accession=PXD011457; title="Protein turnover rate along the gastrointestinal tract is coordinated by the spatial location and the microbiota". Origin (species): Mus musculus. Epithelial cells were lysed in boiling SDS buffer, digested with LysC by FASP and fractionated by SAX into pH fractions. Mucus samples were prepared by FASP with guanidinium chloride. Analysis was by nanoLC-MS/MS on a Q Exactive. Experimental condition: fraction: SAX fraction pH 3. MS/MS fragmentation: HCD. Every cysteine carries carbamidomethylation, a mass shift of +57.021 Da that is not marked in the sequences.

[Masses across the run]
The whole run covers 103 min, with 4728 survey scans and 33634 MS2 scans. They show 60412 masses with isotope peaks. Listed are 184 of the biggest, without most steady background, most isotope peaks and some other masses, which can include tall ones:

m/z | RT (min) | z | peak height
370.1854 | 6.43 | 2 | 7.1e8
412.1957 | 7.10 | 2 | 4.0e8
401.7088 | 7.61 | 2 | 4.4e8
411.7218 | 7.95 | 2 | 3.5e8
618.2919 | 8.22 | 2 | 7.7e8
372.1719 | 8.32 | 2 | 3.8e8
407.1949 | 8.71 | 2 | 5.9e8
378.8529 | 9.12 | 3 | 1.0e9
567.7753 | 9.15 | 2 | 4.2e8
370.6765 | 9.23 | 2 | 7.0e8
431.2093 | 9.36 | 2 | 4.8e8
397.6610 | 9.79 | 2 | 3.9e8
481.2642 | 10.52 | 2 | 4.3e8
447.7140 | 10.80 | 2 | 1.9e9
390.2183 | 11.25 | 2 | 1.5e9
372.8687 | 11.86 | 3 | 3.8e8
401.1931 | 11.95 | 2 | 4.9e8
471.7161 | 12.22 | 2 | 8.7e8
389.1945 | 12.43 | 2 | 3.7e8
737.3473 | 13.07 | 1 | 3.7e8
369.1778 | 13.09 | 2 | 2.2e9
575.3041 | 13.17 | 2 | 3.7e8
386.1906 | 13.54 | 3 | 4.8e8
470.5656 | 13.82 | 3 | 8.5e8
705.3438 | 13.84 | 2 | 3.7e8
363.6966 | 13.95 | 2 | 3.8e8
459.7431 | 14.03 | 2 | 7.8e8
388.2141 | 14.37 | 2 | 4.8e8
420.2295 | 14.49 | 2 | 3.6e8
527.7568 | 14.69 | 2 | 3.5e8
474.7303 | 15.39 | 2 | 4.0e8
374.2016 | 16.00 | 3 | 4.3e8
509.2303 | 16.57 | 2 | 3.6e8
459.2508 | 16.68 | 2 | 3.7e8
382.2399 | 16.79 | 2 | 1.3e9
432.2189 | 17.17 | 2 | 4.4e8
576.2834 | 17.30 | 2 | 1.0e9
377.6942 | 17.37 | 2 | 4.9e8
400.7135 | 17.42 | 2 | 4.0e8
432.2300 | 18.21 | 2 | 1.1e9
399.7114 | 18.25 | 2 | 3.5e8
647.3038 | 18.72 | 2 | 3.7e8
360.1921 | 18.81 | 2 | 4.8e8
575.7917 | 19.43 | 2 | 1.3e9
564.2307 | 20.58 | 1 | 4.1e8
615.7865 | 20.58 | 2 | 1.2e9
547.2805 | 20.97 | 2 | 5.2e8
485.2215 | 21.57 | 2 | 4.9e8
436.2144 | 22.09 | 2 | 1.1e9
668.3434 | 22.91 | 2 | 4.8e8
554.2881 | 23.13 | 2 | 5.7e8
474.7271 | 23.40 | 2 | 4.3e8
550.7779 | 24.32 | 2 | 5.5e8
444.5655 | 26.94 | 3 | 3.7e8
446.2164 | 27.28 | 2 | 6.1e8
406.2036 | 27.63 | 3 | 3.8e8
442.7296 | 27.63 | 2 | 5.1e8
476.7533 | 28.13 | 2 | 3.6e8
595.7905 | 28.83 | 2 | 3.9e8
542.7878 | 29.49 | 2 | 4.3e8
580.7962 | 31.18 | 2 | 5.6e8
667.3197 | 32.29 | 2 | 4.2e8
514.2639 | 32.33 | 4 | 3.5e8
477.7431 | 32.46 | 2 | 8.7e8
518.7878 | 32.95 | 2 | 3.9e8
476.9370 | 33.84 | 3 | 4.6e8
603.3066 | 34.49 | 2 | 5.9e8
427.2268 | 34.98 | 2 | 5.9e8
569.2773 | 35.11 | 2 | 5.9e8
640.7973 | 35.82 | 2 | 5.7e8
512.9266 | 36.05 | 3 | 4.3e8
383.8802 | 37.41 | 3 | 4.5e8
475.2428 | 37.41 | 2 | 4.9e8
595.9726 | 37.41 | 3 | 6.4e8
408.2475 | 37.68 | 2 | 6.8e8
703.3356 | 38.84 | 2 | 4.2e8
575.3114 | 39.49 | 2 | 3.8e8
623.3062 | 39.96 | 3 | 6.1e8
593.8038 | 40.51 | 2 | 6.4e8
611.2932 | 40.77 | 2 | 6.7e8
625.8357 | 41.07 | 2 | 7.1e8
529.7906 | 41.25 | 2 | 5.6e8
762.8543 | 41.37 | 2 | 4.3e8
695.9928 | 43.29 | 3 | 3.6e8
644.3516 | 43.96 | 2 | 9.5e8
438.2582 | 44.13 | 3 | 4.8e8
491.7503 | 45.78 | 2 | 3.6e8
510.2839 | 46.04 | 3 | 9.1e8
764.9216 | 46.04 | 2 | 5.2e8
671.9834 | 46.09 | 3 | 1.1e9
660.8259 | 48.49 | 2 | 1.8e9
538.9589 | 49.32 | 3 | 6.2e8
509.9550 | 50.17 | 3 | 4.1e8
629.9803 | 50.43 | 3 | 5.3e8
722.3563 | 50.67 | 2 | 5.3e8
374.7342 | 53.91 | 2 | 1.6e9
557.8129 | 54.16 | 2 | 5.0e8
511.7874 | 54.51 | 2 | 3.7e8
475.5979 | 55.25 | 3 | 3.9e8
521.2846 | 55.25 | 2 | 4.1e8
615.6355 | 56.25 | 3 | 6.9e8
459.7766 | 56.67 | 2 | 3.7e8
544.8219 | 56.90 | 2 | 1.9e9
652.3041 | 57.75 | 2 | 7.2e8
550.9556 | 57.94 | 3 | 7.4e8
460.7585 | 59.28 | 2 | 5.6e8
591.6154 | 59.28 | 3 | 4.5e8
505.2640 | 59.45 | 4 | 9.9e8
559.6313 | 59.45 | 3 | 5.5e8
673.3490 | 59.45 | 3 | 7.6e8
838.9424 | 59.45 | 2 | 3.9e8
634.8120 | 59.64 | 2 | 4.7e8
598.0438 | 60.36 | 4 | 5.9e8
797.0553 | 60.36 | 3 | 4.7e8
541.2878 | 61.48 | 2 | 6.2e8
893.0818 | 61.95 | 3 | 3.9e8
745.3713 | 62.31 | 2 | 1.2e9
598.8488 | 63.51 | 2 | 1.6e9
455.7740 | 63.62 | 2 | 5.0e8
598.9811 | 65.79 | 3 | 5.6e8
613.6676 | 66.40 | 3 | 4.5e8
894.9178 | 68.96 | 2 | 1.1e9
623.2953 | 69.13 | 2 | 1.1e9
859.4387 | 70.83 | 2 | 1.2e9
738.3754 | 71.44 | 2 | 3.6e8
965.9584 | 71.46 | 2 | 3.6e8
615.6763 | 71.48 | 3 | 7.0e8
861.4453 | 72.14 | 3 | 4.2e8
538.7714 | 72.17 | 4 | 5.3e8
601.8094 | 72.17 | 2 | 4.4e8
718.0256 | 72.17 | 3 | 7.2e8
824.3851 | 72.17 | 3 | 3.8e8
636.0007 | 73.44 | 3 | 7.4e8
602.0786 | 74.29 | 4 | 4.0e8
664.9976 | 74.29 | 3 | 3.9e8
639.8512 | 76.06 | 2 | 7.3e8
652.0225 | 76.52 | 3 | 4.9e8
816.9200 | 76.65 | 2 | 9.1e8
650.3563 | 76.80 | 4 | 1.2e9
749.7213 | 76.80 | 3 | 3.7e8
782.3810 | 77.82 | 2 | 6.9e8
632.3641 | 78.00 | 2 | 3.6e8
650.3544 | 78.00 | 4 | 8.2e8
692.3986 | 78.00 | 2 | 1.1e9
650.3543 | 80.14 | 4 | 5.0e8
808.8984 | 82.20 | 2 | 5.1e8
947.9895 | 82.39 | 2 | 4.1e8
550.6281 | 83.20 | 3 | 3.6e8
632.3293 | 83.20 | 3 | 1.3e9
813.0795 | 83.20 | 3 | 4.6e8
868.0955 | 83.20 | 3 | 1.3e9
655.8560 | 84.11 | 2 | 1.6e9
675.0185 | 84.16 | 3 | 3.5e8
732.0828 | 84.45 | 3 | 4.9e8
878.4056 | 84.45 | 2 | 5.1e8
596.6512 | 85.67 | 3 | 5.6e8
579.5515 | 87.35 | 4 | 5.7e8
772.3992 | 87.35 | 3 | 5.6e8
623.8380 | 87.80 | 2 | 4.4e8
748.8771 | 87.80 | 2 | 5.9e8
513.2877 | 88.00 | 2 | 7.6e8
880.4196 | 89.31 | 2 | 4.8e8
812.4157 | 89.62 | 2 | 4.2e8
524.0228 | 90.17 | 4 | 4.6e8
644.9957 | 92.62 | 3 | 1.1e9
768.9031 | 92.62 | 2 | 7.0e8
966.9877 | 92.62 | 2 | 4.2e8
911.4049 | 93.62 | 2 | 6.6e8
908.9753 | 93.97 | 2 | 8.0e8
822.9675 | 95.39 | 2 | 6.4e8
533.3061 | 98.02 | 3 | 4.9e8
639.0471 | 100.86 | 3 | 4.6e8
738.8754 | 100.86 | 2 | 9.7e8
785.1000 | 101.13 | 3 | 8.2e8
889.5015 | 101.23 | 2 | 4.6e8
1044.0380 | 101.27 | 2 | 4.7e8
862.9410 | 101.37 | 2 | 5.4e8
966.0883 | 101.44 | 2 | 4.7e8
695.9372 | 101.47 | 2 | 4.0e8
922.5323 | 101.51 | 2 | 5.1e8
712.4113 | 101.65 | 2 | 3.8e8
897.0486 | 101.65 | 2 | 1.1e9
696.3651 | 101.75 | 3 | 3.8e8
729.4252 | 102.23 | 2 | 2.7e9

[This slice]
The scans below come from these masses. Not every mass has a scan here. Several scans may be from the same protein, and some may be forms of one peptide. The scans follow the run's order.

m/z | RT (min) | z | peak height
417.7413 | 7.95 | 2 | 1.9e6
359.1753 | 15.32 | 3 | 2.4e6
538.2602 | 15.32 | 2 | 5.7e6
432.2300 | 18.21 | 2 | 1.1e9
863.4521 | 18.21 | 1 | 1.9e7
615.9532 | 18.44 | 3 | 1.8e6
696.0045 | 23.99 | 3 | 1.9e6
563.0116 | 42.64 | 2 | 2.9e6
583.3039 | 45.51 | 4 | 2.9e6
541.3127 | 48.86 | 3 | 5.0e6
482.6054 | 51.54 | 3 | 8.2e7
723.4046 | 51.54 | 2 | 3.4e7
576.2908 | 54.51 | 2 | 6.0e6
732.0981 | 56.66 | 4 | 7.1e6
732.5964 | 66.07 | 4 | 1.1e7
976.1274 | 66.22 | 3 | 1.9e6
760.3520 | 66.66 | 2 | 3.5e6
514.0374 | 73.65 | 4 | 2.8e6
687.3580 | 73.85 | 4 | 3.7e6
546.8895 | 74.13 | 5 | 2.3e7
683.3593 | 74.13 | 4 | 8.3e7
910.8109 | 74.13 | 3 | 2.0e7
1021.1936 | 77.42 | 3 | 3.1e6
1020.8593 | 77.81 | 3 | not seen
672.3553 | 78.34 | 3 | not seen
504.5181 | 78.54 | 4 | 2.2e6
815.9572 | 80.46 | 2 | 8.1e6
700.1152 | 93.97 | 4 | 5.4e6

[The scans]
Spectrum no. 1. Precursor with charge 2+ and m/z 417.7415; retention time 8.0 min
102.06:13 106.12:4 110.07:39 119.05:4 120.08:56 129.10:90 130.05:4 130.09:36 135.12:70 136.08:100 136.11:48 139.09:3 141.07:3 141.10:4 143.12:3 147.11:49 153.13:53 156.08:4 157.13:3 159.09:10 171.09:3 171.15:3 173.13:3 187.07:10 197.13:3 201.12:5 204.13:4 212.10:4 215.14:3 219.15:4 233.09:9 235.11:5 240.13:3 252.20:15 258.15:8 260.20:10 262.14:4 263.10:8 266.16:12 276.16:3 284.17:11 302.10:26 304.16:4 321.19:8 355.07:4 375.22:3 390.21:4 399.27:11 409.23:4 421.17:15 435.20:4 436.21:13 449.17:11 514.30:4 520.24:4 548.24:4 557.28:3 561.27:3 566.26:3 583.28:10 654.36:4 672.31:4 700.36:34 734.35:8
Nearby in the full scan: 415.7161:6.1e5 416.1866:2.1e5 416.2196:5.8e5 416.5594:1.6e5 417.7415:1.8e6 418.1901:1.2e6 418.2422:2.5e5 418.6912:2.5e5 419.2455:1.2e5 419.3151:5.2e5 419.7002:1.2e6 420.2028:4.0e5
Peptide candidates: {"K[+6.0201]GEDFVK[+6.0201]": 0.99}
Protein: Malate dehydrogenase, mitochondrial (Mdh2, P08249)
Identified fragments: y(1) (153.13); y(2) (252.20); y(3) (399.27); y(4) (514.30); y(6) (700.36); b(3) (321.19); b(4) (436.21); b(5) (583.28); y(1)-H2O (135.12); y(1)-NH3 (136.11); b(3)-NH3 (304.16); b(5)-NH3 (566.26); p-NH3^2 (409.23); int(GED) (302.10); int(GEDF) (449.17); imm. E (102.06); imm. F (120.08)

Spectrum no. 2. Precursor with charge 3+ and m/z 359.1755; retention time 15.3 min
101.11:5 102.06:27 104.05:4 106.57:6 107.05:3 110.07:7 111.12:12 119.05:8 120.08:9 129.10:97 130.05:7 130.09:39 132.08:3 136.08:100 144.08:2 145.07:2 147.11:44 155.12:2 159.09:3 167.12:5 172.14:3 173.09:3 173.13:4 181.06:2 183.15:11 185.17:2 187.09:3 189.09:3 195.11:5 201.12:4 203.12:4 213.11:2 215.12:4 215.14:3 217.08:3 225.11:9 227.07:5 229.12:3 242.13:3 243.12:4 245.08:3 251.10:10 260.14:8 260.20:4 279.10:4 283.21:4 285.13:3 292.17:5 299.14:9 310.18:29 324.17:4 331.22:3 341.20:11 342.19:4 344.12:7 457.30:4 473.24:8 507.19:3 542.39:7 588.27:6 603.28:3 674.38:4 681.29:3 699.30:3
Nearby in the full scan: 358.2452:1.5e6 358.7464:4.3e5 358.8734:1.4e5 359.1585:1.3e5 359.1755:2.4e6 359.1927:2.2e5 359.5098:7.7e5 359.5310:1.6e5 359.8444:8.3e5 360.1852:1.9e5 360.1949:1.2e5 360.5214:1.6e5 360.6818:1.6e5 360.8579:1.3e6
Peptide candidates: {"KMVEDYYK": 0.99}
Protein: Plexin-B2 (Plxnb2, B2RXS4)
Identified fragments: y(1) (147.11); y(2) (310.18); y(3) (473.24); y(4) (588.27); b(2) (260.14); b(5) (603.28); y(1)-H2O (129.10); y(1)-NH3 (130.09); y(2)-H2O (292.17); y(5)-H2O (699.30); b(2)-H2O (242.13); b(2)-NH3 (243.12); b(3)-H2O (341.20); b(3)-NH3 (342.19); a(1) (101.11); a(3) (331.22); int(VE-CO) (201.12); int(ED-CO) (217.08); int(ED-H2O) (227.07); int(VE) (229.12); int(ED) (245.08); int(DY-CO) (251.10); int(DY) (279.10); imm. E (102.06); imm. M (104.05); imm. Y (136.08)

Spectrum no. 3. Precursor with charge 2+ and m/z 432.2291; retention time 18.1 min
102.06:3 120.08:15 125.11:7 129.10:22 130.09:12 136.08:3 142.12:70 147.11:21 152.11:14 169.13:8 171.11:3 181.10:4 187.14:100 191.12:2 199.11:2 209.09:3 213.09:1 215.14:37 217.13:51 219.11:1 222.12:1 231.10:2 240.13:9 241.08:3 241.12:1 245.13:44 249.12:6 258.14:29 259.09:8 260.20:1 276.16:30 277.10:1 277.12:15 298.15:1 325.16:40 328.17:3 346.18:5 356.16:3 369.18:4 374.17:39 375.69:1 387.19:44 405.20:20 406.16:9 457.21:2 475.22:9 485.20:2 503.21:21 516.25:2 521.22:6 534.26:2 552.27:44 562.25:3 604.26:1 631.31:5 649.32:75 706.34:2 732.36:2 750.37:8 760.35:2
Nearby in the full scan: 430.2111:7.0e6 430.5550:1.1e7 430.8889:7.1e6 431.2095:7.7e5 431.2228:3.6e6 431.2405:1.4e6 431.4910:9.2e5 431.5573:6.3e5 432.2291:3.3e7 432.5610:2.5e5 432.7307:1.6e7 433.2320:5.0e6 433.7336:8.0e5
Peptide candidates: {"ITPFEEK": 0.99}
Protein: Malate dehydrogenase, mitochondrial (Mdh2, P08249)
Identified fragments: y(1) (147.11); y(2) (276.16); y(3) (405.20); y(4) (552.27); y(5) (649.32); y(5)^2 (325.16); y(6) (750.37); y(6)^2 (375.69); b(2) (215.14); y(1)-H2O (129.10); y(1)-NH3 (130.09); y(2)-H2O (258.14); y(3)-H2O (387.19); y(4)-H2O (534.26); y(5)-H2O (631.31); y(6)-H2O (732.36); a(2) (187.14); int(TP-CO) (171.11); int(TP-H2O) (181.10); int(TP) (199.11); int(PF-CO) (217.13); int(EE-CO) (231.10); int(EE-H2O) (241.08); int(PF) (245.13); int(FE-CO) (249.12); int(EE) (259.09); int(FE) (277.12); int(TPF-H2O) (328.17); int(TPF) (346.18); int(PFE-H2O) (356.16); int(PFE) (374.17); int(FEE) (406.16); int(TPFE) (475.22); int(PFEE) (503.21); imm. E (102.06); imm. F (120.08)

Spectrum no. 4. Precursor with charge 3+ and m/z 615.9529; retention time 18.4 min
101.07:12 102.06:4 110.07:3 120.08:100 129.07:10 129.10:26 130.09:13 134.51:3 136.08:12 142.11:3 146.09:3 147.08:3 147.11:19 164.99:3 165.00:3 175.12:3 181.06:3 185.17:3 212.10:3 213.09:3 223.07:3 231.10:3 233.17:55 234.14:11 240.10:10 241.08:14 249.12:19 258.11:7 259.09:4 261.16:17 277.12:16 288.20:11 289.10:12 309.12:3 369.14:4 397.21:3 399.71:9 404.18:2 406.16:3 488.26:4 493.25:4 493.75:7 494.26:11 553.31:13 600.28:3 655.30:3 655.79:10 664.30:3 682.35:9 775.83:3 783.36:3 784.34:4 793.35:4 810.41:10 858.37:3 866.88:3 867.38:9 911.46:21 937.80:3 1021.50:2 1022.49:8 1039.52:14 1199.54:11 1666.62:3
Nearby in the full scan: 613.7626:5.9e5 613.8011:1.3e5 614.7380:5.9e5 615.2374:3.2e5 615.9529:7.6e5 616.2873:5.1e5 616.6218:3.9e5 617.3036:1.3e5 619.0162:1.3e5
Peptide candidates: {"IFEEQCQTQERYSK": 0.99}
Protein: Phosphatidylinositol 3-kinase regulatory subunit alpha (Pik3r1, P26450)
Identified fragments: y(1) (147.11); y(2) (234.14); y(3) (397.21); y(4) (553.31); y(5) (682.35); y(6) (810.41); y(7) (911.46); y(8) (1039.52); y(9) (1199.54); y(9)^2 (600.28); y(10)^2 (664.30); y(12)^2 (793.35); y(13)^2 (866.88); b(2) (261.16); y(1)-H2O (129.10); y(1)-NH3 (130.09); y(8)-H2O (1021.50); y(8)-NH3 (1022.49); y(10)-H2O^2 (655.30); y(10)-NH3^2 (655.79); y(12)-H2O^2 (784.34); y(13)-NH3^2 (858.37); a(2) (233.17); int(EE-CO) (231.10); int(EQ-H2O) (240.10); int(EE-H2O) (241.08); int(FE-CO) (249.12); int(EQ) (258.11); int(EE) (259.09); int(FE) (277.12); int(QC) (289.10); int(FEE) (406.16); imm. Q (101.07); imm. E (102.06); imm. F (120.08); imm. Y (136.08)

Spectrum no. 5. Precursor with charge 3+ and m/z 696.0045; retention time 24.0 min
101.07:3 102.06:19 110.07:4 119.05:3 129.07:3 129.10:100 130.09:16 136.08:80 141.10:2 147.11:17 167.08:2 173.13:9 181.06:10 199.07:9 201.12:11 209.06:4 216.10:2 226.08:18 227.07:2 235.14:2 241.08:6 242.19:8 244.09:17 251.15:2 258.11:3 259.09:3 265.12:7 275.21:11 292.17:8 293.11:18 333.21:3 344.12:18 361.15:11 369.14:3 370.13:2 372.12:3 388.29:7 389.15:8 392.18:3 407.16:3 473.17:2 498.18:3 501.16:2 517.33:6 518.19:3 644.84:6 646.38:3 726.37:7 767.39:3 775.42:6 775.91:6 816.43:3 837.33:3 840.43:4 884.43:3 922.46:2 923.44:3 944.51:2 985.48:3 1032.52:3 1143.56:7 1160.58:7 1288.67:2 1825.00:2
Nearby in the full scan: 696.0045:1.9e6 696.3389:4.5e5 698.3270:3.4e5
Peptide candidates: {"ENYEVYKQEQEEELKK": 0.99}
Protein: DnaJ homolog subfamily C member 25 (Dnajc25, A2ALW5)
Identified fragments: y(1) (147.11); y(2) (275.21); y(3) (388.29); y(4) (517.33); y(5) (646.38); y(6) (775.42); y(8) (1032.52); y(9) (1160.58); y(10) (1288.67); y(10)^2 (644.84); y(11)^2 (726.37); y(12)^2 (775.91); y(13)^2 (840.43); b(2) (244.09); b(3) (407.16); y(1)-H2O (129.10); y(1)-NH3 (130.09); y(9)-NH3 (1143.56); y(12)-NH3^2 (767.39); b(2)-H2O (226.08); b(2)-NH3 (227.07); b(3)-H2O (389.15); b(4)-H2O (518.19); a(1) (102.06); a(2) (216.10); int(EE-H2O) (241.08); int(LK) (242.19); int(QE) (258.11); int(EE) (259.09); int(YE-CO) (265.12); int(YK) (292.17); int(YE) (293.11); int(YEV) (392.18); imm. Q (101.07); imm. Y (136.08)

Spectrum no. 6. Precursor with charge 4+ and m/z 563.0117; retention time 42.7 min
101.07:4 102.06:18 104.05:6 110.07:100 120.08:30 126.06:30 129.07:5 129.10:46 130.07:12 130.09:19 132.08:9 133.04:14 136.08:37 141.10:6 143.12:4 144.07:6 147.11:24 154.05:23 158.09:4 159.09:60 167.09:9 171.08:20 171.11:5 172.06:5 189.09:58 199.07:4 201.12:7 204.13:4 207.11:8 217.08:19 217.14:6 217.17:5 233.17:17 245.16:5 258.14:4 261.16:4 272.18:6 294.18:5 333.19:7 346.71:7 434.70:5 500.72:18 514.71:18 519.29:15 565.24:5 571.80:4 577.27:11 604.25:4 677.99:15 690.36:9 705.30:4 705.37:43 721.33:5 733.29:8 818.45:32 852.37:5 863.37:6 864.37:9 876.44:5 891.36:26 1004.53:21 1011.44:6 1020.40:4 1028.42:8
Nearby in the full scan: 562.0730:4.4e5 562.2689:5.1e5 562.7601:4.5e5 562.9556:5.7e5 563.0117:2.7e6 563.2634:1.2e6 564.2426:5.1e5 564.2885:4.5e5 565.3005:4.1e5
Peptide candidates: {"SECSRAEETGHWLWSREK isolated at M+1": 0.90}
Protein: Plexin-B2 (Plxnb2, B2RXS4)
Identified fragments: y(1) (147.11); y(4) (519.29); y(5) (705.37); y(6) (818.45); y(7) (1004.53); y(16)^3 (677.99); b(2) (217.08); y(1)-H2O (129.10); y(1)-NH3 (130.09); y(2)-H2O (258.14); b(2)-H2O (199.07); a(2) (189.09); imm. E (102.06); imm. H (110.07); imm. C(cam) (133.04); imm. W (159.09)

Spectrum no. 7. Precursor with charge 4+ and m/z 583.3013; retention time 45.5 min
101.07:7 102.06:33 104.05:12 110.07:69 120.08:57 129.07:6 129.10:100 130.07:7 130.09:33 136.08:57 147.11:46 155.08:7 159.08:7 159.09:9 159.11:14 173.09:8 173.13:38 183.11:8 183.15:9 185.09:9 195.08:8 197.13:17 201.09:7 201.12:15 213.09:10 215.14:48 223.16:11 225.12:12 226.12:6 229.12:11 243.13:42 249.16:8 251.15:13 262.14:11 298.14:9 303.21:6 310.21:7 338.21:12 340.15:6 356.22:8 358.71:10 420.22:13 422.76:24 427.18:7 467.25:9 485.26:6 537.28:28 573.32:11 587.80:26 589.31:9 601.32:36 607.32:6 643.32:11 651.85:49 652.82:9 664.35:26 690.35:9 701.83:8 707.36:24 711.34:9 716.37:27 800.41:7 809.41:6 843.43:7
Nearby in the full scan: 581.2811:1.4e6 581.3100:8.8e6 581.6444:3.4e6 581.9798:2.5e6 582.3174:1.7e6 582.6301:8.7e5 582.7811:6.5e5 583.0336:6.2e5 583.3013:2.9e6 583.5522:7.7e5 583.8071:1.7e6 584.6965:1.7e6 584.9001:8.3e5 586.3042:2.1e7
Peptide candidates: {"ELLELDSVETGGQDSVRQARK": 0.90}
Protein: BAG family molecular chaperone regulator 4 (Bag4, Q8CI61)
Identified fragments: y(1) (147.11); y(2) (303.21); y(7)^2 (422.76); y(11)^2 (601.32); y(12)^2 (651.85); y(13)^2 (716.37); y(15)^2 (809.41); b(2) (243.13); b(3) (356.22); b(4) (485.26); b(7) (800.41); y(1)-H2O (129.10); y(1)-NH3 (130.09); y(13)-H2O^2 (707.36); b(2)-H2O (225.12); b(3)-H2O (338.21); b(4)-H2O (467.25); a(1) (102.06); a(2) (215.14); imm. Q (101.07)

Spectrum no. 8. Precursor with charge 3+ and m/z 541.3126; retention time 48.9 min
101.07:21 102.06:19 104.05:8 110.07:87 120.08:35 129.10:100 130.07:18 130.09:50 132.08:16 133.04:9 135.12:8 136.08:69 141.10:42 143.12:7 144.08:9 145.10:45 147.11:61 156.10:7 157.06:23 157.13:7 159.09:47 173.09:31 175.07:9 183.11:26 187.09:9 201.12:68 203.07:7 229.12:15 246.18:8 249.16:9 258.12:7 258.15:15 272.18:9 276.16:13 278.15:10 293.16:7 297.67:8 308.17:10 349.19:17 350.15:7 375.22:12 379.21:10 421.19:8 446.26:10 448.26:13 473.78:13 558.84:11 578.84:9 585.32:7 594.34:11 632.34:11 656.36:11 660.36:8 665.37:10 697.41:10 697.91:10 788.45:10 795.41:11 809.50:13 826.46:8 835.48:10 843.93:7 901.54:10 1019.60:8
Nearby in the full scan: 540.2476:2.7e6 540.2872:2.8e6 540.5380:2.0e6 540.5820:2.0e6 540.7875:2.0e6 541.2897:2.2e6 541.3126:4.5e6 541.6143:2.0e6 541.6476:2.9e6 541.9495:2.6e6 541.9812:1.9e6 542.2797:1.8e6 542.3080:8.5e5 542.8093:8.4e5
Peptide candidates: {"EVVQRAIGLAHVAMK": 0.99}
Protein: Tetratricopeptide repeat protein 27 (Ttc27, Q8CD92)
Identified fragments: y(1) (147.11); y(2) (278.15); y(3) (349.19); y(4) (448.26); y(5) (585.32); y(5)^2 (293.16); y(6) (656.36); y(8) (826.46); y(13)^2 (697.41); b(2) (229.12); y(1)-H2O (129.10); y(1)-NH3 (130.09); b(5)-H2O (594.34); b(5)-H2O^2 (297.67); b(6)-H2O (665.37); b(8)-H2O (835.48); b(10)-H2O (1019.60); b(11)-H2O^2 (578.84); a(1) (102.06); a(2) (201.12); int(AHV) (308.17); int(GLAH) (379.21); imm. Q (101.07); imm. M (104.05); imm. H (110.07); y(13)^2 iso1 (697.91)

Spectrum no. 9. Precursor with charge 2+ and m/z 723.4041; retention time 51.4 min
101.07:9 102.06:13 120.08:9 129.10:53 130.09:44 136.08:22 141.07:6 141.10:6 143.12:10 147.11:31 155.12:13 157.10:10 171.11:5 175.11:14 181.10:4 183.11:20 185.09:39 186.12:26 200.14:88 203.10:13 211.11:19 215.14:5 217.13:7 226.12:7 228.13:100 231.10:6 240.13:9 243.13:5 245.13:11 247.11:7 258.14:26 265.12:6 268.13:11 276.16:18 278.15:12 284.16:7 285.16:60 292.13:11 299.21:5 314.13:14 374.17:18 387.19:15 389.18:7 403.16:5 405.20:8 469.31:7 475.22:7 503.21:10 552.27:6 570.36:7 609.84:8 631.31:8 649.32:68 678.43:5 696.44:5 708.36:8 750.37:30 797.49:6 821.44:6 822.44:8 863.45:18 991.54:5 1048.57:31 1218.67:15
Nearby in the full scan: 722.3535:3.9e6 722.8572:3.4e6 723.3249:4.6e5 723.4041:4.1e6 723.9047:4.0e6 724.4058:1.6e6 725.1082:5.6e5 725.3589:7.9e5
Compared with scan 3, the neutral mass is about 582.35 Da heavier. The peaks in common include that scan's y(1), y(2), y(3), y(4), y(5) and y(6). Shifted by that mass: scan 3's b(2) to 797.49 (b(8) here).
Peptide candidates: {"NLGIGKITPFEEK": 0.99}
Protein: Malate dehydrogenase, mitochondrial (Mdh2, P08249)
Identified fragments: y(1) (147.11); y(2) (276.16); y(3) (405.20); y(4) (552.27); y(5) (649.32); y(6) (750.37); y(7) (863.45); y(8) (991.54); y(9) (1048.57); y(11) (1218.67); y(11)^2 (609.84); b(2) (228.13); b(3) (285.16); b(7) (696.44); b(8) (797.49); y(1)-H2O (129.10); y(1)-NH3 (130.09); y(2)-H2O (258.14); y(3)-H2O (387.19); y(5)-H2O (631.31); b(2)-NH3 (211.11); b(3)-NH3 (268.13); b(7)-H2O (678.43); a(2) (200.14); int(LG-CO) (143.12); int(LG) (171.11); int(GK) (186.12); int(IT) (215.14); int(PF-CO) (217.13); int(PF) (245.13); int(IGK) (299.21); int(PFE) (374.17); int(TPFE) (475.22); int(PFEE) (503.21); imm. E (102.06); imm. F (120.08)

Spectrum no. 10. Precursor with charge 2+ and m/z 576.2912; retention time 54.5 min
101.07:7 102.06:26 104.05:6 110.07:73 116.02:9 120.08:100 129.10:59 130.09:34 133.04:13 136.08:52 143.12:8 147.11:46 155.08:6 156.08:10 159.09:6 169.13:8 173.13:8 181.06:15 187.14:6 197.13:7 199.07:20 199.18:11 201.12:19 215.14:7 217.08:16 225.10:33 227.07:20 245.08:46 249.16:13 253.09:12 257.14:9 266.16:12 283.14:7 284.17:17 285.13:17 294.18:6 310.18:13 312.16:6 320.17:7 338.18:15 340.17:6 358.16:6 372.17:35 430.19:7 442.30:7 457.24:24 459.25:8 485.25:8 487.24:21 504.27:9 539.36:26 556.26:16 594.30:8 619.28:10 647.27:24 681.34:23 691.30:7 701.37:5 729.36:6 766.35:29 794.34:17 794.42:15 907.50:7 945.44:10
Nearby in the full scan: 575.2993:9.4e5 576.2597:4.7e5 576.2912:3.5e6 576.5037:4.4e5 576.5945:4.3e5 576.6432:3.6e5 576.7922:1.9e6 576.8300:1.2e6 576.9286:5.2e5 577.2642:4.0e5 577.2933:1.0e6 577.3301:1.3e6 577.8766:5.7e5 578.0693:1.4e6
Peptide candidates: {"EDLLSHFYK": 0.99}
Protein: Acyl-CoA:lysophosphatidylglycerol acyltransferase 1 (Lpgat1, Q91YX5)
Identified fragments: y(1) (147.11); y(2) (310.18); y(3) (457.24); y(4) (594.30); y(5) (681.34); y(6) (794.42); y(7) (907.50); b(2) (245.08); b(3) (358.16); y(1)-H2O (129.10); y(1)-NH3 (130.09); b(2)-H2O (227.07); a(1) (102.06); a(2) (217.08); int(LS-CO) (173.13); int(LS) (201.12); int(SH) (225.10); int(HF-CO) (257.14); int(HF) (285.13); int(LSH-H2O) (320.17); int(LSH) (338.18); int(SHF) (372.17); int(LSHF) (485.25); imm. H (110.07); imm. F (120.08); imm. Y (136.08)

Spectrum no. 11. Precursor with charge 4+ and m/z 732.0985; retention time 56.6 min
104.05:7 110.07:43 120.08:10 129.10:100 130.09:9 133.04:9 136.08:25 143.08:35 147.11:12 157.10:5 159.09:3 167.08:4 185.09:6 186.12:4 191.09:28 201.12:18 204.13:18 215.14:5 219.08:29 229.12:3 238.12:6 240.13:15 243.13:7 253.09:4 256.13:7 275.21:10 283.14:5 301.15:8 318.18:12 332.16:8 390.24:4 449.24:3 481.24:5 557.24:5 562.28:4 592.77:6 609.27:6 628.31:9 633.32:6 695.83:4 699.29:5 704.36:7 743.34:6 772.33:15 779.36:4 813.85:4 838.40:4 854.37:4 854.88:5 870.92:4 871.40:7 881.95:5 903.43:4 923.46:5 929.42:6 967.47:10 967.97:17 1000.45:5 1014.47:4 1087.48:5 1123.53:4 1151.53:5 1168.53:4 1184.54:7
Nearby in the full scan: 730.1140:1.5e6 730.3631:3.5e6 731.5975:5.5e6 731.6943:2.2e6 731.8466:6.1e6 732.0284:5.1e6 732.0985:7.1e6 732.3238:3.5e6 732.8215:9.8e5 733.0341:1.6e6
Peptide candidates: {"SMLEKPTDGREVVCHPSAWDFYNGK isolated at M+2": 0.99}
Protein: Angiotensin-converting enzyme (Ace, P09470)
Identified fragments: y(1) (147.11); y(2) (204.13); y(3) (318.18); y(4) (481.24); y(5) (628.31); y(6) (743.34); y(7) (929.42); y(8) (1000.45); y(9) (1087.48); y(10) (1184.54); y(10)^2 (592.77); b(2) (219.08); b(3) (332.16); y(1)-H2O (129.10); y(1)-NH3 (130.09); y(2)-H2O (186.12); y(3)-NH3 (301.15); a(2) (191.09); int(PSA-H2O) (238.12); int(PSA) (256.13); int(PSAWD) (557.24); imm. M (104.05); imm. H (110.07); imm. F (120.08); imm. C(cam) (133.04); imm. Y (136.08); imm. W (159.09)

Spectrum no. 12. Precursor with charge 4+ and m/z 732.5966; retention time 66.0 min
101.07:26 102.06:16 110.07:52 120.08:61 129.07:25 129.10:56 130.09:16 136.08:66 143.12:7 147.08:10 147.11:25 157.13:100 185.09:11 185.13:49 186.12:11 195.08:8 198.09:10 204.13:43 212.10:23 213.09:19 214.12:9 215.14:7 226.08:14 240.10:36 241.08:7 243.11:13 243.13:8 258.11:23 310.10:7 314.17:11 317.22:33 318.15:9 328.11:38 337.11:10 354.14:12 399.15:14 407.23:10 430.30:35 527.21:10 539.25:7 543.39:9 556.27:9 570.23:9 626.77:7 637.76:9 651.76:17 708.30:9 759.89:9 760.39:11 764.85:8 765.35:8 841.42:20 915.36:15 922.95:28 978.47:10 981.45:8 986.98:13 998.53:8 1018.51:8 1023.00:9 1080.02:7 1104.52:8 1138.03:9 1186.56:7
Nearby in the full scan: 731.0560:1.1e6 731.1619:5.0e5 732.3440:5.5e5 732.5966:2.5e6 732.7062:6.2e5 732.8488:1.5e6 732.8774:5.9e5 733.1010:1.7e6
Peptide candidates: {"ALEQNPDDAQYYCQRAYCHILLGK isolated at M+1": 0.99}
Protein: Protein SGT1 homolog (Sugt1, Q9CX34)
Identified fragments: y(1) (147.11); y(2) (204.13); y(3) (317.22); y(4) (430.30); y(5) (543.39); y(12)^2 (759.89); y(13)^2 (841.42); y(14)^2 (922.95); y(15)^2 (986.98); y(17)^2 (1080.02); b(2) (185.13); b(3) (314.17); b(5) (556.27); y(1)-H2O (129.10); y(1)-NH3 (130.09); y(2)-H2O (186.12); y(15)-NH3^2 (978.47); b(5)-NH3 (539.25); a(2) (157.13); int(PD-CO) (185.09); int(NP) (212.10); int(PD) (213.09); int(LE-CO) (215.14); int(EQ-H2O) (240.10); int(QN) (243.11); int(LE) (243.13); int(EQ) (258.11); int(PDD) (328.11); int(PDDA) (399.15); int(PDDAQ) (527.21); imm. Q (101.07); imm. E (102.06); imm. H (110.07); imm. Y (136.08); y(12)^2 iso1 (760.39)

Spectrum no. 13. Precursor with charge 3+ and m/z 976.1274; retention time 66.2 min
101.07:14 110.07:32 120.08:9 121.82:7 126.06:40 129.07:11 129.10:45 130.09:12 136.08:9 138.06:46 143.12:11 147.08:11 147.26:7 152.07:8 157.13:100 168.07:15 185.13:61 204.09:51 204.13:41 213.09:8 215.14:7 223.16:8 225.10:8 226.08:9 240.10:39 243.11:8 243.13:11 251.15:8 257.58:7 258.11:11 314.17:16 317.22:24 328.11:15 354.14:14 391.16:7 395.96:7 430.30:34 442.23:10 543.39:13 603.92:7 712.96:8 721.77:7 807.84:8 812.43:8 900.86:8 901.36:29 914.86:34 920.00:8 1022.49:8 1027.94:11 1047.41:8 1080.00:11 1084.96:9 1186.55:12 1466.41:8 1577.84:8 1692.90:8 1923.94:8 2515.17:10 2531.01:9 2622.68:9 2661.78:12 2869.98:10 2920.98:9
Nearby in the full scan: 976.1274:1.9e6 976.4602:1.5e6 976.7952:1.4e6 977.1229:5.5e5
Peptide candidates: {"ALEQNPDDAQYYCQRAYCHILLGK": 0.90}
Protein: Protein SGT1 homolog (Sugt1, Q9CX34)
Identified fragments: y(2) (204.13); y(3) (317.22); y(4) (430.30); y(5) (543.39); y(16)^2 (1022.49); y(17)^2 (1080.00); b(2) (185.13); b(3) (314.17); b(4) (442.23); y(1)-H2O (129.10); y(1)-NH3 (130.09); a(2) (157.13); int(PDD) (328.11); imm. Q (101.07); imm. H (110.07); imm. Y (136.08)

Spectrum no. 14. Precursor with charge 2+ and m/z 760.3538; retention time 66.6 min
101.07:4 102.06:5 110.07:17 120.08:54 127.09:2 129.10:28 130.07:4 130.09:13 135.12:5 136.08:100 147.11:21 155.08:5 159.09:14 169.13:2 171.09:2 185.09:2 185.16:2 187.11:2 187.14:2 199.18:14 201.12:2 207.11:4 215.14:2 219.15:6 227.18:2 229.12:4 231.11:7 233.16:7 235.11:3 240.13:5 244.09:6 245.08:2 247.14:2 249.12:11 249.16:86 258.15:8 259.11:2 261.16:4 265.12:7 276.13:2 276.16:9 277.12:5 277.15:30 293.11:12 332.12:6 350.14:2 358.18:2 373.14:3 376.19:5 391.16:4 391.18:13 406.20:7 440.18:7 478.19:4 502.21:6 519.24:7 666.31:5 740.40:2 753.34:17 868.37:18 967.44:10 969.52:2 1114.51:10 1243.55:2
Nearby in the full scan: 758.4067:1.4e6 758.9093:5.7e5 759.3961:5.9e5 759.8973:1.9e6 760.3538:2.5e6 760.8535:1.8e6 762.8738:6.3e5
Peptide candidates: {"LYEFVDSFQDEK": 0.99}
Protein: DnaJ homolog subfamily C member 22 (Dnajc22, Q8CHS2)
Identified fragments: y(1) (147.11); y(2) (276.16); y(3) (391.18); y(4) (519.24); y(5) (666.31); y(6) (753.34); y(7) (868.37); y(8) (967.44); y(9) (1114.51); y(10) (1243.55); b(2) (277.15); b(3) (406.20); y(1)-H2O (129.10); y(1)-NH3 (130.09); y(2)-H2O (258.15); y(4)-NH3 (502.21); a(2) (249.16); int(SF-CO) (207.11); int(FV-CO) (219.15); int(SF) (235.11); int(QD) (244.09); int(DE) (245.08); int(FV) (247.14); int(EF-CO) (249.12); int(EF-H2O) (259.11); int(YE-CO) (265.12); int(FQ) (276.13); int(EF) (277.12); int(YE) (293.11); int(DSF-H2O) (332.12); int(DSF) (350.14); int(EFV-H2O) (358.18); int(QDE) (373.14); int(EFV) (376.19); int(FQD) (391.16); int(YEF) (440.18); int(DSFQ) (478.19); imm. Q (101.07); imm. E (102.06); imm. F (120.08); imm. Y (136.08)

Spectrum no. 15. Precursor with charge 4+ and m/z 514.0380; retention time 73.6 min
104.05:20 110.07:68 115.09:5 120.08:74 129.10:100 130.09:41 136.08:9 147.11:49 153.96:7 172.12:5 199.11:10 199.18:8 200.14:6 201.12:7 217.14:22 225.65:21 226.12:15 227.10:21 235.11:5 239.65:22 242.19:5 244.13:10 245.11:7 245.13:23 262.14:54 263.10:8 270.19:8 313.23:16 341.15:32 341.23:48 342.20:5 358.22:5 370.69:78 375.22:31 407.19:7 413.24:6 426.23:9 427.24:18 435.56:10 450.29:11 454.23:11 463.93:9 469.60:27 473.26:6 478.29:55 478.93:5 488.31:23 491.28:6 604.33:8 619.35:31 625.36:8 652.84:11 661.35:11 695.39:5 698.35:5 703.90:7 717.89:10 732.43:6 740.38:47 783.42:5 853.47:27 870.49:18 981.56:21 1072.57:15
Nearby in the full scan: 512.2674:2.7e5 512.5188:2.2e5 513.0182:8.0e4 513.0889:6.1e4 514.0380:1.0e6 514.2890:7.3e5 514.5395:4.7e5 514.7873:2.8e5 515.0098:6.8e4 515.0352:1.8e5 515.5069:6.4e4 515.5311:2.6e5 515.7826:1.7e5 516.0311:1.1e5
Peptide candidates: {"RIAHFDLKPENIMLLDK": 0.99}
Protein: Death-associated protein kinase 3 (Dapk3, O54784)
Identified fragments: y(1) (147.11); y(2) (262.14); y(3) (375.22); y(4) (488.31); y(5) (619.35); y(6) (732.43); y(9) (1072.57); b(2) (270.19); b(3) (341.23); b(4) (478.29); b(4)^2 (239.65); b(5) (625.36); b(6) (740.38); b(6)^2 (370.69); b(7) (853.47); b(7)^2 (427.24); b(8) (981.56); b(8)^2 (491.28); b(10)^2 (604.33); b(11)^2 (661.35); b(12)^2 (717.89); b(12)^3 (478.93); b(13)^2 (783.42); y(1)-H2O (129.10); y(1)-NH3 (130.09); y(2)-H2O (244.13); y(2)-NH3 (245.11); b(11)-NH3^2 (652.84); a(3) (313.23); a(4) (450.29); int(PE-CO) (199.11); int(IM-CO) (217.14); int(PE) (227.10); int(FD-CO) (235.11); int(LK) (242.19); int(IM) (245.13); int(FD) (263.10); int(PEN) (341.15); int(LLD) (342.20); int(IML) (358.22); int(PENI) (454.23); int(PENIML) (698.35); imm. M (104.05); imm. H (110.07); imm. F (120.08)

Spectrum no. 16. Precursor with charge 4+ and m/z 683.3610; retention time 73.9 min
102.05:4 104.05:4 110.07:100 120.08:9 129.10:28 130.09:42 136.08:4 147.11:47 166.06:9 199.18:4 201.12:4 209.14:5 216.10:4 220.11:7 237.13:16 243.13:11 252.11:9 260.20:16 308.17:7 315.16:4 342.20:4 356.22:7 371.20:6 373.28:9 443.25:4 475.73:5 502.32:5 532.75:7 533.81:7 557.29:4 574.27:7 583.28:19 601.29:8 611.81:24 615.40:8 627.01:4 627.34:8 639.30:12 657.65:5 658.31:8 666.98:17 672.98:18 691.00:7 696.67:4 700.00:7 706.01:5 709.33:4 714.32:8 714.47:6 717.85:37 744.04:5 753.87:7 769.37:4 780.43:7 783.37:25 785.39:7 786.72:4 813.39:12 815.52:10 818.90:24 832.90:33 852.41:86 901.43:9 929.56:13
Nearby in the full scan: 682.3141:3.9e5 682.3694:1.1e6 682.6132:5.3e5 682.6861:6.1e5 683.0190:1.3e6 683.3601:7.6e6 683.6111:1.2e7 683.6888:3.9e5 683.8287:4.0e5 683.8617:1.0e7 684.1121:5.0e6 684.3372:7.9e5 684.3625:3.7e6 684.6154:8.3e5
Peptide candidates: {"VHAIRCDVRDPDMVHNTVLELIK": 0.99}
Protein: 2,4-dienoyl-CoA reductase [(3E)-enoyl-CoA-producing], mitochondrial (Decr1, Q9CQ62)
Identified fragments: y(1) (147.11); y(2) (260.20); y(3) (373.28); y(4) (502.32); y(5) (615.40); y(6) (714.47); y(7) (815.52); y(8) (929.56); y(9)^2 (533.81); y(16)^3 (627.01); b(2) (237.13); b(3) (308.17); b(7) (852.41); b(10)^2 (611.81); b(12)^2 (717.85); b(13)^2 (783.37); b(14)^2 (832.90); b(15)^2 (901.43); b(15)^3 (601.29); b(16)^3 (639.30); b(17)^3 (672.98); b(18)^3 (706.01); b(20)^3 (786.72); y(1)-H2O (129.10); y(1)-NH3 (130.09); b(12)-NH3^2 (709.33); a(2) (209.14); int(TV) (201.12); int(NT) (216.10); int(LE) (243.13); int(HN) (252.11); int(NTV) (315.16); int(VLE) (342.20); int(LEL) (356.22); int(DVR) (371.20); int(TVLE) (443.25); imm. E (102.05); imm. M (104.05); imm. H (110.07)

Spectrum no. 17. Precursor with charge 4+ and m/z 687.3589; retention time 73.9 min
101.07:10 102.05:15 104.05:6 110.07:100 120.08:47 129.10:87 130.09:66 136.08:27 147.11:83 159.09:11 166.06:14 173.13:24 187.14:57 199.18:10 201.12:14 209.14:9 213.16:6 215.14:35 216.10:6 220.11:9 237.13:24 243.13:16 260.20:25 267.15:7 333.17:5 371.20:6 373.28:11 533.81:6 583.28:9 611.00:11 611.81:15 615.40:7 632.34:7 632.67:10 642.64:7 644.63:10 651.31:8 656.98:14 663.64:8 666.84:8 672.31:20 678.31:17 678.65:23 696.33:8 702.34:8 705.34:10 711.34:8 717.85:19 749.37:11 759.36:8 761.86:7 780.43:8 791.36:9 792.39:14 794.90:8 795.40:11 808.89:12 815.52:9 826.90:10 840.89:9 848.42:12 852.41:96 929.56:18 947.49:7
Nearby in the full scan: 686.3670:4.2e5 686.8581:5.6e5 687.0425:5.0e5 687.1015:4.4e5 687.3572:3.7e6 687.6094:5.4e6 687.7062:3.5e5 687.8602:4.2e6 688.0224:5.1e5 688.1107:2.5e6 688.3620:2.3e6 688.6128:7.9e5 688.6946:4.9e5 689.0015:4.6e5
Compared with scan 16, the neutral mass is about 15.99 Da heavier. Recurring here: scan 16's b(12)^2, y(1), y(2), y(3), y(5), y(7), y(8) and y(9)^2. Shifted by that mass, divided by the ion's charge: that scan's b(13)^2 to 791.36, b(14)^2 to 840.89, b(16)^3 to 644.63, b(17)^3 to 678.31, b(18)^3 to 711.34.
Peptide candidates: {"VHAIRCDVRDPDM[+15.9949]VHNTVLELIK": 0.99}
Protein: 2,4-dienoyl-CoA reductase [(3E)-enoyl-CoA-producing], mitochondrial (Decr1, Q9CQ62)
Identified fragments: y(1) (147.11); y(2) (260.20); y(3) (373.28); y(3)^2 (187.14); y(5) (615.40); y(7) (815.52); y(8) (929.56); y(9)^2 (533.81); y(16)^3 (632.34); b(2) (237.13); b(7) (852.41); b(10)^2 (611.81); b(12)^2 (717.85); b(13)^2 (791.36); b(14)^2 (840.89); b(16)^3 (644.63); b(17)^3 (678.31); b(18)^3 (711.34); y(1)-H2O (129.10); y(1)-NH3 (130.09); a(2) (209.14); int(TV-CO) (173.13); int(TV) (201.12); int(VL) (213.16); int(LE-CO) (215.14); int(NT) (216.10); int(LE) (243.13); int(DVR) (371.20); imm. E (102.05); imm. M (104.05); imm. H (110.07); y(16)^3 iso1 (632.67); b(17)^3 iso1 (678.65)

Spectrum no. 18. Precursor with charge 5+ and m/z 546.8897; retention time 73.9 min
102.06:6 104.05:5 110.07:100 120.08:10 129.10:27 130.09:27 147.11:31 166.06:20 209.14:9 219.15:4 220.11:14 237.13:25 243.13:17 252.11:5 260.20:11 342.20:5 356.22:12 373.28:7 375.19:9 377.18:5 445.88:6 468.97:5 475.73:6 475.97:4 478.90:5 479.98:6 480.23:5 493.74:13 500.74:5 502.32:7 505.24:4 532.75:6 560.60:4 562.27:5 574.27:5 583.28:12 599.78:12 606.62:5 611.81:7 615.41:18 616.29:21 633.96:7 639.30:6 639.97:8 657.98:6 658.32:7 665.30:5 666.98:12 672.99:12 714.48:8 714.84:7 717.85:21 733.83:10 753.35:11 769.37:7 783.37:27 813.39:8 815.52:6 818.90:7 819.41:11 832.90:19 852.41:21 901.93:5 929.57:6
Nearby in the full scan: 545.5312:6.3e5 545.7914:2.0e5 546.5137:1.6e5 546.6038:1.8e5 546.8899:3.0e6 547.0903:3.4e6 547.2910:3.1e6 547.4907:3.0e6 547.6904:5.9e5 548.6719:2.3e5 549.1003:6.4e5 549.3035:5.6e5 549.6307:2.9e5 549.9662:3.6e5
Same neutral mass as scan 16, at another charge and at about the same time. Recurring here: scan 16's y(1), y(2), y(3), y(4), y(5), y(6), y(7) and y(8).
Peptide candidates: {"VHAIRCDVRDPDMVHNTVLELIK": 0.99}
Protein: 2,4-dienoyl-CoA reductase [(3E)-enoyl-CoA-producing], mitochondrial (Decr1, Q9CQ62)
Identified fragments: y(1) (147.11); y(2) (260.20); y(3) (373.28); y(4) (502.32); y(5) (615.41); y(6) (714.48); y(7) (815.52); y(8) (929.57); b(2) (237.13); b(7) (852.41); b(10)^2 (611.81); b(12)^2 (717.85); b(12)^3 (478.90); b(13)^2 (783.37); b(14)^2 (832.90); b(16)^3 (639.30); b(17)^3 (672.99); y(1)-H2O (129.10); y(1)-NH3 (130.09); a(2) (209.14); int(LE) (243.13); int(HN) (252.11); int(VLE) (342.20); int(LEL) (356.22); imm. E (102.06); imm. M (104.05); imm. H (110.07)

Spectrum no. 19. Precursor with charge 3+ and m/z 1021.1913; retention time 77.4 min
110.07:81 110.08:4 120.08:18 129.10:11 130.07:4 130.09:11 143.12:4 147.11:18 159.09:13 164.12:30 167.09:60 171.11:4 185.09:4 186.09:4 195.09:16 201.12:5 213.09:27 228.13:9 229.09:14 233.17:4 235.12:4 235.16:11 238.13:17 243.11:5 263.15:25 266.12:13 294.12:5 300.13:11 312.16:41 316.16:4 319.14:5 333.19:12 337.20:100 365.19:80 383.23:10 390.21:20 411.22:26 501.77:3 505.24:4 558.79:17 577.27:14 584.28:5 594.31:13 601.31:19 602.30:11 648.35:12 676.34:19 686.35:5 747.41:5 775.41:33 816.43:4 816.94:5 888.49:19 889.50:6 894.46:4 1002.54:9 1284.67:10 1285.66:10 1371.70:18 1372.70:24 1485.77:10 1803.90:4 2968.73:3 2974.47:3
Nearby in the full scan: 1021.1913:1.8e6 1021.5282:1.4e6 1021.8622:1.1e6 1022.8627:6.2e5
Peptide candidates: {"VAGHPDVVINNAAGNFISPSERLTPN[+0.9840]GWK": 0.98}
Protein: 2,4-dienoyl-CoA reductase [(3E)-enoyl-CoA-producing], mitochondrial (Decr1, Q9CQ62)
Identified fragments: y(1) (147.11); y(2) (333.19); y(3) (390.21); y(4) (505.24); y(5) (602.30); y(7) (816.43); y(11) (1285.66); y(12) (1372.70); y(13) (1485.77); y(16) (1803.90); b(2) (171.11); b(3) (228.13); b(4) (365.19); b(6) (577.27); b(7) (676.34); b(8) (775.41); b(9) (888.49); b(10) (1002.54); b(10)^2 (501.77); b(11)^2 (558.79); b(12)^2 (594.31); y(1)-H2O (129.10); y(1)-NH3 (130.09); y(2)-NH3 (316.16); a(2) (143.12); a(4) (337.20); a(7) (648.35); a(8) (747.41); int(GH-CO) (167.09); int(SP) (185.09); int(NA) (186.09); int(GH) (195.09); int(IS) (201.12); int(PD) (213.09); int(NN) (229.09); int(HP) (235.12); int(AGN) (243.11); int(AGH) (266.12); int(NNA) (300.13); int(PDV) (312.16); int(GNF) (319.14); int(PDVV) (411.22); imm. H (110.07); imm. F (120.08); imm. W (159.09)

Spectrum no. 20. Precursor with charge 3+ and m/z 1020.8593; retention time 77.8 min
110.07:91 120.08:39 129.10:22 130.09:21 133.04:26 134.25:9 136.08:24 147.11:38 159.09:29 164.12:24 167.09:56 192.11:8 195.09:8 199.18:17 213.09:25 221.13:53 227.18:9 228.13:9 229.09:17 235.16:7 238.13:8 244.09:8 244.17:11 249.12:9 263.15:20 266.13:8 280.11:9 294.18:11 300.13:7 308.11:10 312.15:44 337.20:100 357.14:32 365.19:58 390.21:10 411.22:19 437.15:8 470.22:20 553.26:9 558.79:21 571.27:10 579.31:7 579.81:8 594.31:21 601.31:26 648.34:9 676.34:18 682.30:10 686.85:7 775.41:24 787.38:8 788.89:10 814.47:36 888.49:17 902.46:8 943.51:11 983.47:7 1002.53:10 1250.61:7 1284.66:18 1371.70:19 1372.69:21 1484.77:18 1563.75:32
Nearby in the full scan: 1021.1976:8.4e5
Against scan 19, the neutral mass is about 1.00 Da lighter. The peaks in common include scan 19's b(7), b(8), b(9), b(10), b(11)^2, b(12)^2, y(1) and y(3). Shifted by that mass: that scan's y(5) to 601.31, y(11) to 1284.66, y(12) to 1371.70, y(13) to 1484.77.
Peptide candidates: {"VAGHPDVVINNAAGNFISPSERLTPNGWK": 0.98}
Protein: 2,4-dienoyl-CoA reductase [(3E)-enoyl-CoA-producing], mitochondrial (Decr1, Q9CQ62)
Identified fragments: y(1) (147.11); y(3) (390.21); y(5) (601.31); y(11) (1284.66); y(12) (1371.70); y(13) (1484.77); b(3) (228.13); b(4) (365.19); b(7) (676.34); b(8) (775.41); b(9) (888.49); b(10) (1002.53); b(11)^2 (558.79); b(12)^2 (594.31); b(16)^2 (788.89); y(1)-H2O (129.10); y(1)-NH3 (130.09); a(4) (337.20); a(7) (648.34); int(AGH) (266.13); int(NNA) (300.13); int(PDV) (312.15); int(PDVV) (411.22); imm. H (110.07); imm. F (120.08); imm. W (159.09)

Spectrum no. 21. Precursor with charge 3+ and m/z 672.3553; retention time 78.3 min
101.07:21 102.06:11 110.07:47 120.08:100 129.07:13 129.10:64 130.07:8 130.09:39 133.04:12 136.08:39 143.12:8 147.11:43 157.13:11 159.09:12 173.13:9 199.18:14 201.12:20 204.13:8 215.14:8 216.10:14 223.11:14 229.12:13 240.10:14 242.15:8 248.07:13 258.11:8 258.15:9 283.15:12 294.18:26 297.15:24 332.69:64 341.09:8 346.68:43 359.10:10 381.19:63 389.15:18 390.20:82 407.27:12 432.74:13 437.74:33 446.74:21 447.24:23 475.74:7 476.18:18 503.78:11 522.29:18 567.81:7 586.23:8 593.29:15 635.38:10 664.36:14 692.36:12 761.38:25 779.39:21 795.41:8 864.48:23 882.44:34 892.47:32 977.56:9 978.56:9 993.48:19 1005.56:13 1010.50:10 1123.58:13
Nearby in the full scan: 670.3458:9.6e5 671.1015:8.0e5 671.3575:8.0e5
Peptide candidates: {"HARNNVSLLQSCIDLFK": 0.99}
Protein: Sorting nexin-5 (Snx5, Q9D8U8)
Identified fragments: y(1) (147.11); y(2) (294.18); y(3) (407.27); y(3)^2 (204.13); y(4) (522.29); y(5) (635.38); y(6) (795.41); y(7) (882.44); y(8) (1010.50); y(9) (1123.58); b(5) (593.29); b(5)^2 (297.15); b(6) (692.36); b(6)^2 (346.68); b(7) (779.39); b(7)^2 (390.20); b(8) (892.47); b(8)^2 (446.74); b(9) (1005.56); y(1)-H2O (129.10); y(1)-NH3 (130.09); b(7)-H2O (761.38); b(7)-H2O^2 (381.19); b(8)-H2O^2 (437.74); a(6) (664.36); a(8) (864.48); a(9) (977.56); int(SL-CO) (173.13); int(SL) (201.12); int(QS) (216.10); int(ID) (229.12); int(LQ) (242.15); int(SC) (248.07); int(CID) (389.15); int(SCID) (476.18); imm. Q (101.07); imm. H (110.07); imm. F (120.08); imm. C(cam) (133.04); b(8)^2 iso1 (447.24); a(9) iso1 (978.56)

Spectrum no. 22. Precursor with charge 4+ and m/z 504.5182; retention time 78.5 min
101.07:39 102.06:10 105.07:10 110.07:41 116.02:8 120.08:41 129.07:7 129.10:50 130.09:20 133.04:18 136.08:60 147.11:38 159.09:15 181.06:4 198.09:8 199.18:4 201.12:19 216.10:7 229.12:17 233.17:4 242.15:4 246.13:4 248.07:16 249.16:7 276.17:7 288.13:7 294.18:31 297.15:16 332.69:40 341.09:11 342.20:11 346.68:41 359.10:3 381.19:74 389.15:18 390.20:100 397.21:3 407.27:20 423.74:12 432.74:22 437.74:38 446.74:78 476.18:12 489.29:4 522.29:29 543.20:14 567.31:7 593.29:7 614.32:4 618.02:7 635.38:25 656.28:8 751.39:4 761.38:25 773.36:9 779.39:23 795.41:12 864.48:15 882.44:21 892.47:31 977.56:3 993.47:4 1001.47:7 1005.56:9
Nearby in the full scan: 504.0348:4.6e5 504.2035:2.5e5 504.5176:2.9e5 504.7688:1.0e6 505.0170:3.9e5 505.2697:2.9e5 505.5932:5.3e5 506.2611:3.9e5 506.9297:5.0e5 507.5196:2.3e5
Same neutral mass as scan 21, in a different charge state and at about the same time. Shared peaks include that scan's b(9), y(1), y(2), y(3), y(4), y(5), y(6) and y(7).
Peptide candidates: {"HARNNVSLLQSCIDLFK": 0.99}
Protein: Sorting nexin-5 (Snx5, Q9D8U8)
Identified fragments: y(1) (147.11); y(2) (294.18); y(3) (407.27); y(4) (522.29); y(5) (635.38); y(6) (795.41); y(7) (882.44); b(5) (593.29); b(5)^2 (297.15); b(6)^2 (346.68); b(7) (779.39); b(7)^2 (390.20); b(8) (892.47); b(8)^2 (446.74); b(9) (1005.56); b(10)^2 (567.31); y(1)-H2O (129.10); y(1)-NH3 (130.09); y(2)-H2O (276.17); y(8)-NH3 (993.47); b(7)-H2O (761.38); b(7)-H2O^2 (381.19); b(8)-H2O^2 (437.74); a(7) (751.39); a(8) (864.48); a(9) (977.56); int(QS-H2O) (198.09); int(SL) (201.12); int(QS) (216.10); int(ID) (229.12); int(LQ) (242.15); int(SC) (248.07); int(IDL) (342.20); int(CID) (389.15); int(SCID) (476.18); imm. Q (101.07); imm. H (110.07); imm. F (120.08); imm. C(cam) (133.04)

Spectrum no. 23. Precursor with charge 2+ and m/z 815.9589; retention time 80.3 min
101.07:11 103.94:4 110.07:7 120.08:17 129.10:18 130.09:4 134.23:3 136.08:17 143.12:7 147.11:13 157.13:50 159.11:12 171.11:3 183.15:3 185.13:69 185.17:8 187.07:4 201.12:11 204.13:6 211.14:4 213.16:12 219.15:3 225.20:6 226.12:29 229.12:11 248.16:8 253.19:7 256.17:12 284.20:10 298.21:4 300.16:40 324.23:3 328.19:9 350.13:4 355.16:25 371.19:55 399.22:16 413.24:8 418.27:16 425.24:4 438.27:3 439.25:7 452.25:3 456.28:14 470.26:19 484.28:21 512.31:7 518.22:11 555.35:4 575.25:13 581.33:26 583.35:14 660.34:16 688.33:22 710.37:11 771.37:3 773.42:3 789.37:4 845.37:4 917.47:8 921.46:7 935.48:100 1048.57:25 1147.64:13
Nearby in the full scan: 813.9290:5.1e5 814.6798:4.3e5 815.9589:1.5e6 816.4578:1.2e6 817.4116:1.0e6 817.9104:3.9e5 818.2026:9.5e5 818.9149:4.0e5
Peptide candidates: {"ALADIVIPQEYGITK": 0.99}
Protein: Inositol hexakisphosphate and diphosphoinositol-pentakisphosphate kinase 2 (Ppip5k2, Q6ZQB6)
Identified fragments: y(1) (147.11); y(2) (248.16); y(4) (418.27); y(5) (581.33); y(6) (710.37); y(8) (935.48); y(9) (1048.57); y(10) (1147.64); b(2) (185.13); b(3) (256.17); b(4) (371.19); b(5) (484.28); b(6) (583.35); y(1)-H2O (129.10); y(1)-NH3 (130.09); y(8)-H2O (917.47); a(2) (157.13); a(5) (456.28); a(6) (555.35); int(GI-CO) (143.12); int(GI) (171.11); int(IP-CO) (183.15); int(IV-CO) (185.17); int(AD) (187.07); int(DI-CO) (201.12); int(IP) (211.14); int(IV) (213.16); int(PQ) (226.12); int(DI) (229.12); int(LAD) (300.16); int(DIV) (328.19); int(EYG) (350.13); int(PQE) (355.16); int(ADIV) (399.22); int(LADI) (413.24); int(VIPQ) (438.27); int(PQEY) (518.22); int(PQEYG) (575.25); int(PQEYGI) (688.33); imm. Q (101.07); imm. Y (136.08)

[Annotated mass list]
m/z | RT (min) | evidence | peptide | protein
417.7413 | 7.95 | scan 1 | K[+6.0201]GEDFVK[+6.0201] | Mdh2
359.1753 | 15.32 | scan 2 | KMVEDYYK | Plxnb2
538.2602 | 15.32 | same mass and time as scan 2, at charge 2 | KMVEDYYK | Plxnb2
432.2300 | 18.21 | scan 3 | ITPFEEK | Mdh2
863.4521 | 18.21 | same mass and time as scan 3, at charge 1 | ITPFEEK | Mdh2
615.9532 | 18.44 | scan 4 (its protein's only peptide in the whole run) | IFEEQCQTQERYSK | Pik3r1 (rests on one peptide)
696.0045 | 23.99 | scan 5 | ENYEVYKQEQEEELKK | Dnajc25
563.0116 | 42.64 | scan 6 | SECSRAEETGHWLWSREK isolated at M+1 | Plxnb2
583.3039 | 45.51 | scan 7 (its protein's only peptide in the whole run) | ELLELDSVETGGQDSVRQARK | Bag4 (rests on one peptide)
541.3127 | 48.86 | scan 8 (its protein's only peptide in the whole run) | EVVQRAIGLAHVAMK | Ttc27 (rests on one peptide)
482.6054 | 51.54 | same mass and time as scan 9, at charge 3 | NLGIGKITPFEEK | Mdh2
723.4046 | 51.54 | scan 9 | NLGIGKITPFEEK | Mdh2
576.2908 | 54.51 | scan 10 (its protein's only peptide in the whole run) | EDLLSHFYK | Lpgat1 (rests on one peptide)
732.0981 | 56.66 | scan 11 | SMLEKPTDGREVVCHPSAWDFYNGK isolated at M+2 | Ace
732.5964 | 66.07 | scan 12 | ALEQNPDDAQYYCQRAYCHILLGK isolated at M+1 | Sugt1
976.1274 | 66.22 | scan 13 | ALEQNPDDAQYYCQRAYCHILLGK | Sugt1
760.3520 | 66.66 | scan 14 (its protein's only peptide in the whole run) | LYEFVDSFQDEK | Dnajc22 (rests on one peptide)
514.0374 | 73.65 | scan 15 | RIAHFDLKPENIMLLDK | Dapk3
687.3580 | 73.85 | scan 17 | VHAIRCDVRDPDM[+15.9949]VHNTVLELIK | Decr1
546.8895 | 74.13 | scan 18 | VHAIRCDVRDPDMVHNTVLELIK | Decr1
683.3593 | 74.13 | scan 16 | VHAIRCDVRDPDMVHNTVLELIK | Decr1
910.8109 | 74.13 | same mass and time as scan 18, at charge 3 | VHAIRCDVRDPDMVHNTVLELIK | Decr1
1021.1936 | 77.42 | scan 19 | VAGHPDVVINNAAGNFISPSERLTPN[+0.9840]GWK | Decr1
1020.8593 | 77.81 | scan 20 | VAGHPDVVINNAAGNFISPSERLTPNGWK | Decr1
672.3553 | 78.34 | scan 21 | HARNNVSLLQSCIDLFK | Snx5
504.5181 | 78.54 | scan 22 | HARNNVSLLQSCIDLFK | Snx5
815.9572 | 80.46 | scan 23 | ALADIVIPQEYGITK | Ppip5k2
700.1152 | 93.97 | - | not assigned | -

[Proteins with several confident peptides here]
- Scans 1, 3 and 9: 3 peptides of Malate dehydrogenase, mitochondrial (Mdh2, P08249). These scans cover residues 302-314 and 329-335 of its 338 residues.
- Scans 2 and 6: 2 peptides of Plexin-B2 (Plxnb2, B2RXS4). These scans cover residues 501-518 and 1754-1761 of its 1842 residues.
- Scans 16, 17, 18, 19 and 20: 2 peptides of 2,4-dienoyl-CoA reductase [(3E)-enoyl-CoA-producing], mitochondrial (Decr1, Q9CQ62). These scans cover residues 111-162 of its 335 residues.